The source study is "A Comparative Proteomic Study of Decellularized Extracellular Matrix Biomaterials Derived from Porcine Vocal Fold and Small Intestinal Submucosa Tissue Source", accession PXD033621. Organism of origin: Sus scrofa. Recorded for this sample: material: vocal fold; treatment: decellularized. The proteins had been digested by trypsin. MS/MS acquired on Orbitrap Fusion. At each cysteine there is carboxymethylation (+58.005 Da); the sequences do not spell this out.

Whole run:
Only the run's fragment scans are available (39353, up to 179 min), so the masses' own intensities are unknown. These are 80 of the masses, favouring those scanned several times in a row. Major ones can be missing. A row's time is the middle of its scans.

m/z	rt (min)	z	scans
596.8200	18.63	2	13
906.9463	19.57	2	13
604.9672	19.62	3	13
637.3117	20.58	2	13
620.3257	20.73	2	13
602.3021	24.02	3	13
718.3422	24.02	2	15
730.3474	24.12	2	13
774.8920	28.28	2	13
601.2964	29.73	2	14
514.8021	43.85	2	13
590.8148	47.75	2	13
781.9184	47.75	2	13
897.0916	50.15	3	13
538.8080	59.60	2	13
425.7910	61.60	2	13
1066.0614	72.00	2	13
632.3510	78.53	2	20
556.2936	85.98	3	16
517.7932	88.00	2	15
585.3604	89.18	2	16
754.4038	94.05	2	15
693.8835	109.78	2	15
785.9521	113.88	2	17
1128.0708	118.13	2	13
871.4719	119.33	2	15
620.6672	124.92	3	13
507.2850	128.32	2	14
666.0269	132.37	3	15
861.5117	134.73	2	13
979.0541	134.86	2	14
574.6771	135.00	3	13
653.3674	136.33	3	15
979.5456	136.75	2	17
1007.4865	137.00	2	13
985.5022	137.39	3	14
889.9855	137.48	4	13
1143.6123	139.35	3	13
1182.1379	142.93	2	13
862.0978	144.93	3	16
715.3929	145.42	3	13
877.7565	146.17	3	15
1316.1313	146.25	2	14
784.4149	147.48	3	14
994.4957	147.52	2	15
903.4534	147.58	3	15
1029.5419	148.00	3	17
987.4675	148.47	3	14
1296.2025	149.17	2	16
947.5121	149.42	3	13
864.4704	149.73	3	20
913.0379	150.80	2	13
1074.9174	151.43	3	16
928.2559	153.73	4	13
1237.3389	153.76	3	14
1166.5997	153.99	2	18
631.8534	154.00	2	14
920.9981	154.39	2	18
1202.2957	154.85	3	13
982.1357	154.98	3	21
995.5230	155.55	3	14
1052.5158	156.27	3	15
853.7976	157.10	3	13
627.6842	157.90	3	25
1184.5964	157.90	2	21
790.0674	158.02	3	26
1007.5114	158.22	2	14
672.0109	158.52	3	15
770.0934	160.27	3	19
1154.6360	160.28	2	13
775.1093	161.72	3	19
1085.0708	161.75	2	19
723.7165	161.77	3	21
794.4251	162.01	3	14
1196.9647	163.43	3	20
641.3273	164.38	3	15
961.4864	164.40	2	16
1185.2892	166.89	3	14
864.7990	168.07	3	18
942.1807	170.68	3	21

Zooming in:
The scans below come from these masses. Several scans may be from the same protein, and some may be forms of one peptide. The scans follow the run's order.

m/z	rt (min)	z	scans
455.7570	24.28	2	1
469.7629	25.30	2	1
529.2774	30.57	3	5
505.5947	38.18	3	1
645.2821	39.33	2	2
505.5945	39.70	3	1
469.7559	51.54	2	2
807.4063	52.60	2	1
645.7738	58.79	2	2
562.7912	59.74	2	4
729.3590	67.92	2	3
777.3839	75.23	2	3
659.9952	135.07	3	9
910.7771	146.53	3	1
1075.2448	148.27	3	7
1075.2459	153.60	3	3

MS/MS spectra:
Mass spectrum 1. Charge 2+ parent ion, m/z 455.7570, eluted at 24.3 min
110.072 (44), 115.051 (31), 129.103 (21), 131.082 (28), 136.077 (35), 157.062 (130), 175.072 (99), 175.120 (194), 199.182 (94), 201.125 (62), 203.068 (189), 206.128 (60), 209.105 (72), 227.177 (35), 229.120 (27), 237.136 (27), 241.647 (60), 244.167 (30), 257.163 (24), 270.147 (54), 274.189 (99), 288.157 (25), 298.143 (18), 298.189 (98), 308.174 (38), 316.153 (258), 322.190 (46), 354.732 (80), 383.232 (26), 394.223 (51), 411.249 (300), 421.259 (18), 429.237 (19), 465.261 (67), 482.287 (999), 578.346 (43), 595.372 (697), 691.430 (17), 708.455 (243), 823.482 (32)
Annotation:
175.120: y1 +R
274.189: y2 +V
411.249: y3 +H
482.287: y4 +A
241.647: y4++
595.372: y5 +L
298.189: y5++
708.455: y6 +L
354.732: y6++
823.482: y7 +D
203.068: b2 +SD
316.153: b3 +L
429.237: b4 +L
257.163: y2-NH3
394.223: y3-NH3
465.261: y4-NH3
578.346: y5-NH3
691.430: y6-NH3
298.143: b3-H2O
175.072: a2
288.157: a3
199.182: LL-CO internal
201.125: DL-CO internal
209.105: AH internal
227.177: LL internal
229.120: DL internal
237.136: HV internal
308.174: AHV internal
322.190: LAH internal
421.259: LAHV internal
110.072: imm(H)
Interpretation: SDLLAHVR (very strong)
Protein: Collagen alpha-3(VI) chain (COL6A3, A0A8D1N6W3)

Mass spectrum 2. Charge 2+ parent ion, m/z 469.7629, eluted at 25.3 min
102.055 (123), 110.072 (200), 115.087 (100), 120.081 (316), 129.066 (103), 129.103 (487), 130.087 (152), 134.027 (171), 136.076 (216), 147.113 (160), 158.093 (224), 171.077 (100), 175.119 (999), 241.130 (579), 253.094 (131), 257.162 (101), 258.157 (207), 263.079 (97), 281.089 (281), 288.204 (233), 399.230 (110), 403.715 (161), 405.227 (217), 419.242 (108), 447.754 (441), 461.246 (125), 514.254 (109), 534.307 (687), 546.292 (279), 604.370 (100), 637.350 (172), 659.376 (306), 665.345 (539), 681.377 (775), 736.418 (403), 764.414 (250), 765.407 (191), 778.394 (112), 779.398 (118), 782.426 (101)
Annotation:
175.119: y1 +R
534.307: y4 +PYV
681.377: y5 +F
419.242: y6++ +R
258.157: b2 +TR
405.227: b3 +F
665.345: b5 +PY
764.414: b6 +V
158.093: y1-NH3
257.162: y2-NH3
241.130: b2-NH3
637.350: a5
736.418: a6
120.081: imm(F)
136.076: imm(Y)
Interpretation: TRFPYVR (very strong)
Protein: Collagen alpha-3(VI) chain (COL6A3, A0A8D1N6W3)

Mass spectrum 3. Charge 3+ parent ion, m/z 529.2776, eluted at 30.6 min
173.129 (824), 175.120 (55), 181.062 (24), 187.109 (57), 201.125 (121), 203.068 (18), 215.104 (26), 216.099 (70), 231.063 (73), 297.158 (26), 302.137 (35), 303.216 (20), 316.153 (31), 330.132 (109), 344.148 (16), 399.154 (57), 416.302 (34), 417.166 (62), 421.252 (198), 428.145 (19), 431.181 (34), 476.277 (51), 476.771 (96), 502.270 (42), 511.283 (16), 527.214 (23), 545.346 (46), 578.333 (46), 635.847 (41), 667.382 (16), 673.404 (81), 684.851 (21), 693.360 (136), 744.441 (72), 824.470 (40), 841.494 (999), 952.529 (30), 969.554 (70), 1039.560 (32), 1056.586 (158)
Annotation:
175.120: y1 +R
303.216: y2 +K
416.302: y3 +L
545.346: y4 +E
673.404: y5 +Q
744.441: y6 +A
841.494: y7 +P
421.252: y7++
969.554: y8 +Q
1056.586: y9 +S
578.333: y10++ +V
635.847: y11++ +D
693.360: y12++ +D
201.125: b2 +SL
316.153: b3 +D
431.181: b4 +D
824.470: y7-NH3
952.529: y8-NH3
476.277: y8-H2O++
476.771: y8-NH3++
1039.560: y9-NH3
684.851: y12-NH3++
173.129: a2
187.109: VS internal
203.068: DD-CO internal
215.104: DV internal
216.099: SQ internal
231.063: DD internal
297.158: QPA internal
302.137: DVS internal
330.132: DDV internal
344.148: LDD internal
417.166: DDVS internal
667.382: PAQELK internal
Interpretation: SLDDVSQPAQELKR (very strong)
Protein: Collagen alpha-3(VI) chain (COL6A3, A0A8D1N6W3)

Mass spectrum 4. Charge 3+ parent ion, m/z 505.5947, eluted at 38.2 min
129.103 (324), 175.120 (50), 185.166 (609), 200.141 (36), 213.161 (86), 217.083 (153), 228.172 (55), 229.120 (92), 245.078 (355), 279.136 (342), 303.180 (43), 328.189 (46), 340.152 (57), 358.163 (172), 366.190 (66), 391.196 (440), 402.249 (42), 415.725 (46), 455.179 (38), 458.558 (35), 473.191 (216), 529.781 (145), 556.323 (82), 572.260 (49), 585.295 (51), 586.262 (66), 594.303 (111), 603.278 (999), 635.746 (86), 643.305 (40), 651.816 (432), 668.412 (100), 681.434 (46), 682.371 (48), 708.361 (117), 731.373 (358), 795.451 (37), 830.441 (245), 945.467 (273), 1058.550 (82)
Annotation: -
Interpretation: none found

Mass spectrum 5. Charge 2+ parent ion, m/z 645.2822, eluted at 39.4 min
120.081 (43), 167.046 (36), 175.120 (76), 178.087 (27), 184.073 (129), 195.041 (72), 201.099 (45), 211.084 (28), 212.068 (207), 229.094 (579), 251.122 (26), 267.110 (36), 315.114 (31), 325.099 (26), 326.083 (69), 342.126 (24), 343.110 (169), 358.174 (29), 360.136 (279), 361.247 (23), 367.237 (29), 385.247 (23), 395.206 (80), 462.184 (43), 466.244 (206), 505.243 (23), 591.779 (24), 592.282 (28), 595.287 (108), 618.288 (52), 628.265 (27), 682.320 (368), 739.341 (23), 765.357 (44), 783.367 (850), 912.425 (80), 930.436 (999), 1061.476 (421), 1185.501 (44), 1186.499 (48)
Annotation:
175.120: y1 +R
395.206: y3 +GY
466.244: y4 +A
595.287: y5 +E
682.320: y6 +S
783.367: y7 +T
930.436: y8 +F
1061.476: y9 +M
229.094: b2 +NN
360.136: b3 +M
765.357: y7-H2O
912.425: y8-H2O
211.084: b2-H2O
212.068: b2-NH3
342.126: b3-H2O
343.110: b3-NH3
201.099: a2
120.081: imm(F)
Interpretation: NNMFTSEAGYR (very strong)
Protein: Collagen alpha-3(VI) chain (COL6A3, A0A8D1N6W3)

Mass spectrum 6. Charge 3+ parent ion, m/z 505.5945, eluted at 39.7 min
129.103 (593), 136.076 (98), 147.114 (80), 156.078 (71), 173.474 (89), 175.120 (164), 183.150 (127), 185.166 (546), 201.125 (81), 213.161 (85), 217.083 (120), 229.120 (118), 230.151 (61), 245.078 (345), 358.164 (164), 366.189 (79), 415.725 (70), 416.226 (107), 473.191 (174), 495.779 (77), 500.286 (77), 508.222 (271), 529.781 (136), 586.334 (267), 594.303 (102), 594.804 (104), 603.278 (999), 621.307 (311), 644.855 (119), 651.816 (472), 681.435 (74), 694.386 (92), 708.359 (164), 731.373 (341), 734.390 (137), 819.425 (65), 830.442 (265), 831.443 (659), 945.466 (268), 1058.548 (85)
Annotation: -
Interpretation: no confident match

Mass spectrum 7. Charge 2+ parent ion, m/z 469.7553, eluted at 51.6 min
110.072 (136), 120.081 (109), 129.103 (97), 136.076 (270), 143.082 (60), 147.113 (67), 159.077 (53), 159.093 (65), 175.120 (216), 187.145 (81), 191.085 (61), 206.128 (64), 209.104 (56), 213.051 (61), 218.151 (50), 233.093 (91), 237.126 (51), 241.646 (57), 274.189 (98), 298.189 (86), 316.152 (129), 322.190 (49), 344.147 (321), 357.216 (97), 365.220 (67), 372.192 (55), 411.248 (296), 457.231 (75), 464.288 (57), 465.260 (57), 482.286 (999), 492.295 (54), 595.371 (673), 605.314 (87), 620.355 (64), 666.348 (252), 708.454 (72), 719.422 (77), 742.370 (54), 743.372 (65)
Compared with scan 1, the neutral mass is about 28.00 Da heavier. The peaks in common include that scan's y1, y2, y3, y4, y4++, y5, y5++ and y6. Moved by the same mass: that scan's b3 to 344.147, b4 to 457.231.
Annotation:
175.120: y1 +R
274.189: y2 +V
411.248: y3 +H
482.286: y4 +A
241.646: y4++
595.371: y5 +L
298.189: y5++
708.454: y6 +L
344.147: b3 +[+27.9949]-SDL
457.231: b4 +L
465.260: y4-NH3
213.051: b2-H2O
316.152: a3
209.104: AH internal
322.190: LAH internal
110.072: imm(H)
Interpretation: [+27.9949]-SDLLAHVR (strong)
Protein: Collagen alpha-3(VI) chain (COL6A3, A0A8D1N6W3)

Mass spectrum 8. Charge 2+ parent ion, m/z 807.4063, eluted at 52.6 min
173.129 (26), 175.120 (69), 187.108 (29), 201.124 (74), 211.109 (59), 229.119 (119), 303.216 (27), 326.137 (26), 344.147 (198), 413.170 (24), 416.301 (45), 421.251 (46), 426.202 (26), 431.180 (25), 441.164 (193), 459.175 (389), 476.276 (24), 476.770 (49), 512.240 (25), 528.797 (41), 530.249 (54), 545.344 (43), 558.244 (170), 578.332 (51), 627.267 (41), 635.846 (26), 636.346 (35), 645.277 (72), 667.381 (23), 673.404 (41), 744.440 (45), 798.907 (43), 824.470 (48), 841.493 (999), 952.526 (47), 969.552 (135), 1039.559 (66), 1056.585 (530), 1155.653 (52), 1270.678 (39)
Against scan 3, the neutral mass is about 27.99 Da heavier. Shared peaks include that scan's y5, y6, y7, y7++, y8, y9, y10++ and y11++. Moved by the same mass: that scan's b2 to 229.119, b3 to 344.147, b4 to 459.175.
Annotation:
175.120: y1 +R
303.216: y2 +K
416.301: y3 +L
545.344: y4 +E
673.404: y5 +Q
744.440: y6 +A
841.493: y7 +P
421.251: y7++
969.552: y8 +Q
1056.585: y9 +S
528.797: y9++
1155.653: y10 +V
578.332: y10++
1270.678: y11 +D
635.846: y11++
229.119: b2 +[+27.9949]-SL
344.147: b3 +D
459.175: b4 +D
558.244: b5 +V
645.277: b6 +S
824.470: y7-NH3
952.526: y8-NH3
476.276: y8-H2O++
476.770: y8-NH3++
1039.559: y9-NH3
211.109: b2-H2O
326.137: b3-H2O
441.164: b4-H2O
627.267: b6-H2O
201.124: a2
431.180: a4
530.249: a5
798.907: precursor-NH3++
187.108: VS internal
426.202: PAQE internal
667.381: PAQELK internal
636.346: y11++ isotope
Interpretation: [+27.9949]-SLDDVSQPAQELKR (strong); S[+27.9949]LDDVSQPAQELKR (very weak)
Too few site-determining ions to place the modification firmly.
Protein: Collagen alpha-3(VI) chain (COL6A3, A0A8D1N6W3)

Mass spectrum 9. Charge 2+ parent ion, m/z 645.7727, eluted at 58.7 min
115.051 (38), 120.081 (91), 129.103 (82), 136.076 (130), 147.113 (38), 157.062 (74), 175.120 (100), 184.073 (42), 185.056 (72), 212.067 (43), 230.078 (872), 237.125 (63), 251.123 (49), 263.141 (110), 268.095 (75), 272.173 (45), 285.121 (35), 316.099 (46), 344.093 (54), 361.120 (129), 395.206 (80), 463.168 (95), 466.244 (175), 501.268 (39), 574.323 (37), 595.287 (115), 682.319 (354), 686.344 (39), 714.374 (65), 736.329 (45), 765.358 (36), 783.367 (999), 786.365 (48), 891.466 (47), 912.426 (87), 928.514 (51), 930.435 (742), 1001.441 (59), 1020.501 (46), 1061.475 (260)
Relative to scan 5, this peptide measures about 0.98 Da heavier. Recurring here: that scan's y1, y3, y4, y5, y6, y7, y8 and y9. Moved by the same mass: that scan's b2 to 230.078, b3 to 361.120.
Annotation:
175.120: y1 +R
395.206: y3 +GY
466.244: y4 +A
595.287: y5 +E
682.319: y6 +S
783.367: y7 +T
930.435: y8 +F
1061.475: y9 +M
230.078: b2 +NN[+0.9840]
361.120: b3 +M
765.358: y7-H2O
912.426: y8-H2O
212.067: b2-H2O
344.093: b3-NH3
120.081: imm(F)
136.076: imm(Y)
Interpretation: NN[+0.9840]MFTSEAGYR (weak); N[+0.9840]NMFTSEAGYR (weak)
Too few site-determining ions to place the modification firmly.
Protein: Collagen alpha-3(VI) chain (COL6A3, A0A8D1N6W3)

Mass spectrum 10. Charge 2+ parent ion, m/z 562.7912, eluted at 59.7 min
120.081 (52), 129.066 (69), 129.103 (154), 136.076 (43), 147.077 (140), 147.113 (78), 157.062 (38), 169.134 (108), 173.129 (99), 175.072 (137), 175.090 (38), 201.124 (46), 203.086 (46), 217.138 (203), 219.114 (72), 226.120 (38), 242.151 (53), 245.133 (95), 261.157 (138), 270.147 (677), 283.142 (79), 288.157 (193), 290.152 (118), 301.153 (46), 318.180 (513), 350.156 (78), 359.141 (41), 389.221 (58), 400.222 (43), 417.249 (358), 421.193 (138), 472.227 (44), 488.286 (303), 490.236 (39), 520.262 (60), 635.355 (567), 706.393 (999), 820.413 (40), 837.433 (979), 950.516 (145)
Annotation:
147.113: y1 +K
261.157: y2 +N
318.180: y3 +G
417.249: y4 +V
488.286: y5 +A
635.355: y6 +F
706.393: y7 +A
837.433: y8 +M
950.516: y9 +I
175.072: b2 +SS
288.157: b3 +I
490.236: b5 +MA
129.103: y1-H2O
301.153: y3-NH3
400.222: y4-NH3
820.413: y8-NH3
157.062: b2-H2O
270.147: b3-H2O
472.227: b5-H2O
147.077: a2
173.129: SI-CO internal
175.090: MA-CO internal
201.124: SI internal
203.086: MA internal
217.138: IM-CO internal
219.114: AF internal
245.133: IM internal
290.152: AFA internal
350.156: MAF internal
389.221: AFAV internal
421.193: MAFA internal
120.081: imm(F)
Interpretation: SSIMAFAVGNK (very strong)
Protein: Collagen alpha-3(VI) chain (COL6A3, A0A8D1N6W3)

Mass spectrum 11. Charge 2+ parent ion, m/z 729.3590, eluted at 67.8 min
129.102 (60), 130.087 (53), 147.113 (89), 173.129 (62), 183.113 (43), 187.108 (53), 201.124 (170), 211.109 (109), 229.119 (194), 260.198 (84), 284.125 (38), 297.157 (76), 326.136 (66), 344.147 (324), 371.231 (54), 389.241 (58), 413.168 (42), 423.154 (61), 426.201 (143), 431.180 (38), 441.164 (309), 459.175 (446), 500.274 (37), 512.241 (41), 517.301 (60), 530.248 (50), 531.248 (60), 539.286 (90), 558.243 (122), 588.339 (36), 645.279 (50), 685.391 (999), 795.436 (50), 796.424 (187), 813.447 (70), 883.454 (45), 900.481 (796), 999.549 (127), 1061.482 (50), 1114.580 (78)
Relative to scan 8, the neutral mass is about 156.09 Da lighter. The peaks in common include that scan's b2, b3, b4, b5 and b6. Moved by the same mass: scan 8's y3 to 260.198 (y2 here), y4 to 389.241 (y3 here), y5 to 517.301 (y4 here), y6 to 588.339 (y5 here), y7 to 685.391 (y6 here).
Annotation:
147.113: y1 +K
260.198: y2 +L
389.241: y3 +E
517.301: y4 +Q
588.339: y5 +A
685.391: y6 +P
813.447: y7 +Q
900.481: y8 +S
999.549: y9 +V
500.274: y9++
1114.580: y10 +D
229.119: b2 +[+27.9949]-SL
344.147: b3 +D
459.175: b4 +D
558.243: b5 +V
645.279: b6 +S
129.102: y1-H2O
130.087: y1-NH3
371.231: y3-H2O
795.436: y7-H2O
796.424: y7-NH3
883.454: y8-NH3
211.109: b2-H2O
326.136: b3-H2O
441.164: b4-H2O
201.124: a2
431.180: a4
530.248: a5
187.108: VS internal
297.157: QPA internal
426.201: PAQE internal
539.286: PAQEL internal
Interpretation: [+27.9949]-SLDDVSQPAQELK (moderate); S[+27.9949]LDDVSQPAQELK (very weak)
Too few site-determining ions to place the modification firmly.
Protein: Collagen alpha-3(VI) chain (COL6A3, A0A8D1N6W3)

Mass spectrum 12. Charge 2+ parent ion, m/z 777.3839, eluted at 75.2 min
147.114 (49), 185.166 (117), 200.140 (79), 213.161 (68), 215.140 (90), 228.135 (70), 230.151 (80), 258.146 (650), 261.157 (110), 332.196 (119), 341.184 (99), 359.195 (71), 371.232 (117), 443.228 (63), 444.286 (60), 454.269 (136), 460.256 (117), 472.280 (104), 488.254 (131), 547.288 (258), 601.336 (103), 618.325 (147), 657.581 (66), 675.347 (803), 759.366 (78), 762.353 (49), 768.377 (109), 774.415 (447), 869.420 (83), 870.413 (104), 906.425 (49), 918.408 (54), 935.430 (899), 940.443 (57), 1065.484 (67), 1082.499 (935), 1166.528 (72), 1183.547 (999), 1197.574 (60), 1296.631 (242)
Annotation:
147.114: y1 +K
261.157: y2 +N
332.196: y3 +A
460.256: y4 +Q
547.288: y5 +S
618.325: y6 +A
675.347: y7 +G
774.415: y8 +V
935.430: y9 +C
1082.499: y10 +F
1183.547: y11 +T
1296.631: y12 +L
258.146: b3 +SGI
371.232: b4 +L
472.280: b5 +T
443.228: y4-NH3
918.408: y9-NH3
1166.528: y11-NH3
454.269: b5-H2O
601.336: b6-H2O
762.353: b7-H2O
230.151: a3
444.286: a5
768.377: precursor-H2O++
215.140: LT internal
228.135: VGA internal
Interpretation: SGILTFCVGASQANK (very strong)
Protein: Collagen alpha-3(VI) chain (COL6A3, A0A8D1N6W3)

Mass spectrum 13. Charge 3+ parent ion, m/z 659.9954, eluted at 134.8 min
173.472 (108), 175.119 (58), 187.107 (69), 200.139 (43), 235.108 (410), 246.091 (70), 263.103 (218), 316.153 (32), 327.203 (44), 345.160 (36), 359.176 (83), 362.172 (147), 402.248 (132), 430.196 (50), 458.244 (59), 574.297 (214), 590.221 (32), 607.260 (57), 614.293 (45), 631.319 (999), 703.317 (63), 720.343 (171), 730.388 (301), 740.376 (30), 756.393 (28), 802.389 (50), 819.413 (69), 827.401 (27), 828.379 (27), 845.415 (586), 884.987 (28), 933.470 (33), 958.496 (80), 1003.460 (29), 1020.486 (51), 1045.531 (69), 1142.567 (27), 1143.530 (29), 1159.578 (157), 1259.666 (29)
Annotation:
175.119: y1 +R
402.248: y3 +NI
574.297: y5 +GD
631.319: y6 +G
730.388: y7 +V
845.415: y8 +D
958.496: y9 +L
1045.531: y10 +S
1159.578: y11 +N
263.103: b2 +DF
362.172: b3 +V
607.260: b5 +MN
720.343: b6 +L
819.413: b7 +V
1020.486: b9 +NS
614.293: y6-NH3
827.401: y8-H2O
703.317: b6-NH3
802.389: b7-NH3
1003.460: b9-NH3
235.108: a2
246.091: MN internal
316.153: SLD internal
327.203: NLV internal
345.160: VMN internal
359.176: MNL internal
430.196: NSLD internal
458.244: VMNL internal
Interpretation: DFVMNLVNSLDVGGDNIR (very strong)
Protein: Collagen alpha-3(VI) chain (COL6A3, A0A8D1N6W3)

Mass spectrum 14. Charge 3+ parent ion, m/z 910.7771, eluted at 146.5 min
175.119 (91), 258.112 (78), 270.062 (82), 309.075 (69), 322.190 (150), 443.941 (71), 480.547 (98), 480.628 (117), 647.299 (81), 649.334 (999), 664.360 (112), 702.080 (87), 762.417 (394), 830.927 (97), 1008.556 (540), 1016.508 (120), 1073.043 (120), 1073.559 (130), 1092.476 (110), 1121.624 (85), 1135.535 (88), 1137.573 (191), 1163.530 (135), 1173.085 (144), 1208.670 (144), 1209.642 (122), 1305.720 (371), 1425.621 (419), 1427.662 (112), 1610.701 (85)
Annotation:
175.119: y1 +R
322.190: y2 +F
649.334: y5 +PTE
762.417: y6 +I
1008.556: y8 +VF
1121.624: y9 +L
1208.670: y10 +S
1305.720: y11 +P
1016.508: y17++
1073.043: y18++ +L
1137.573: y19++ +E
1173.085: y20++ +A
258.112: b3 +AAD
1092.476: b10
1163.530: b11 +A
1425.621: b13 +FD
Interpretation: AADQAELEEIAFDPSLVFIPTEFR, carrying a sodium ion in place of a proton (+21.982 Da) at an undetermined site (strong)
Protein: Collagen alpha-3(VI) chain (COL6A3, A0A8D1N6W3)

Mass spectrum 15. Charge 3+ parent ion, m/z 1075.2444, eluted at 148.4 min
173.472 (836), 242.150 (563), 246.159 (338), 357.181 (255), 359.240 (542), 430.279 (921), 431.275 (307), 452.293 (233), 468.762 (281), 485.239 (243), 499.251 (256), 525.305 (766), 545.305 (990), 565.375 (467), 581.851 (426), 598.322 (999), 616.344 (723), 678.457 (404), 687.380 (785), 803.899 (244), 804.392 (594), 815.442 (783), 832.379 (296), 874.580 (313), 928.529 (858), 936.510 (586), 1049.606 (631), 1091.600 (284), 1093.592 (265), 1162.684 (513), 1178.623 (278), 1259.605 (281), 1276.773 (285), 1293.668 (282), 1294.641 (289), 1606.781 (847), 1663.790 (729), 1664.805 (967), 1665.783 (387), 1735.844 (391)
Annotation:
246.159: y2 +AR
359.240: y3 +L
430.279: y4 +A
545.305: y5 +N[+0.9840]
616.344: y6 +A
687.380: y7 +A
815.442: y8 +Q
928.529: y9 +L
1091.600: y10 +Y
1178.623: y11 +S
1293.668: y12 +D
1606.781: y15 +PSE
803.899: y15++
1663.790: y16 +G
242.150: b2 +IQ
499.251: b4 +EQ
598.322: b5 +V
936.510: b8 +PQL
1049.606: b9 +L
1162.684: b10 +L
357.181: EQV internal
485.239: QEQV internal
565.375: PQLLL internal
678.457: PQLLLL internal
1664.805: y16 isotope
Interpretation: IQEQVPQLLLLLTAGPSEDSYLQAAN[+0.9840]ALAR (very strong)
Protein: Collagen alpha-3(VI) chain (COL6A3, A0A8D1N6W3)

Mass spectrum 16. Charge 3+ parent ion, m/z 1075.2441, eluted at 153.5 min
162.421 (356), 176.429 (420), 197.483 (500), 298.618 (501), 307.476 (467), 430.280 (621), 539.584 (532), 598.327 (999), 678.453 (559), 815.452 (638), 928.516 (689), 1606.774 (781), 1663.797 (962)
Same precursor as scan 15, but 5 min later. The peaks in common include that scan's b5, y4, y8, y9, y15 and y16.
Annotation:
430.280: y4
815.452: y8
928.516: y9 +L
1606.774: y15
1663.797: y16 +G
598.327: b5
678.453: PQLLLL internal
Interpretation: IQEQVPQLLLLLTAGPSEDSYLQAAN[+0.9840]ALAR (weak); IQEQVPQLLLLLTAGPSEDSYLQ[+0.9840]AANALAR (very weak)
Too few site-determining ions to place the modification firmly.
Protein: Collagen alpha-3(VI) chain (COL6A3, A0A8D1N6W3), if the peptide is right

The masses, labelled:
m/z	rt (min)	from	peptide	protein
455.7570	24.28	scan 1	SDLLAHVR	COL6A3
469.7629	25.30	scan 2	TRFPYVR	COL6A3
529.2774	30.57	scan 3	SLDDVSQPAQELKR	COL6A3
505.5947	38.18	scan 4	unknown	-
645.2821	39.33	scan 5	NNMFTSEAGYR	COL6A3
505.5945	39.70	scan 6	unknown	-
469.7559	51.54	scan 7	[+27.9949]-SDLLAHVR	COL6A3
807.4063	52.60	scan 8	[+27.9949]-SLDDVSQPAQELKR (site uncertain)	COL6A3
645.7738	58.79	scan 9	NN[+0.9840]MFTSEAGYR (site uncertain)	COL6A3
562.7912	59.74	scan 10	SSIMAFAVGNK	COL6A3
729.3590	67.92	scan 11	[+27.9949]-SLDDVSQPAQELK (site uncertain)	COL6A3
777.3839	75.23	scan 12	SGILTFCVGASQANK	COL6A3
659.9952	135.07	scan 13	DFVMNLVNSLDVGGDNIR	COL6A3
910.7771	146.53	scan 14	AADQAELEEIAFDPSLVFIPTEFR + a sodium ion in place of a proton (+21.982 Da) (site open)	COL6A3
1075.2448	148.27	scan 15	IQEQVPQLLLLLTAGPSEDSYLQAAN[+0.9840]ALAR	COL6A3
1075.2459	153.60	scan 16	IQEQVPQLLLLLTAGPSEDSYLQAAN[+0.9840]ALAR (uncertain)	COL6A3, if the peptide is right

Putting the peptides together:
- Scans 1, 2, 3, 5, 7, 8, 9, 10, 11, 12, 13, 14 and 15: 10 peptides of Collagen alpha-3(VI) chain (COL6A3, A0A8D1N6W3). These scans cover residues 327-337, 354-402, 446-470, 493-500 and 532-576 of its 2917 residues. Scan 16 may belong here too.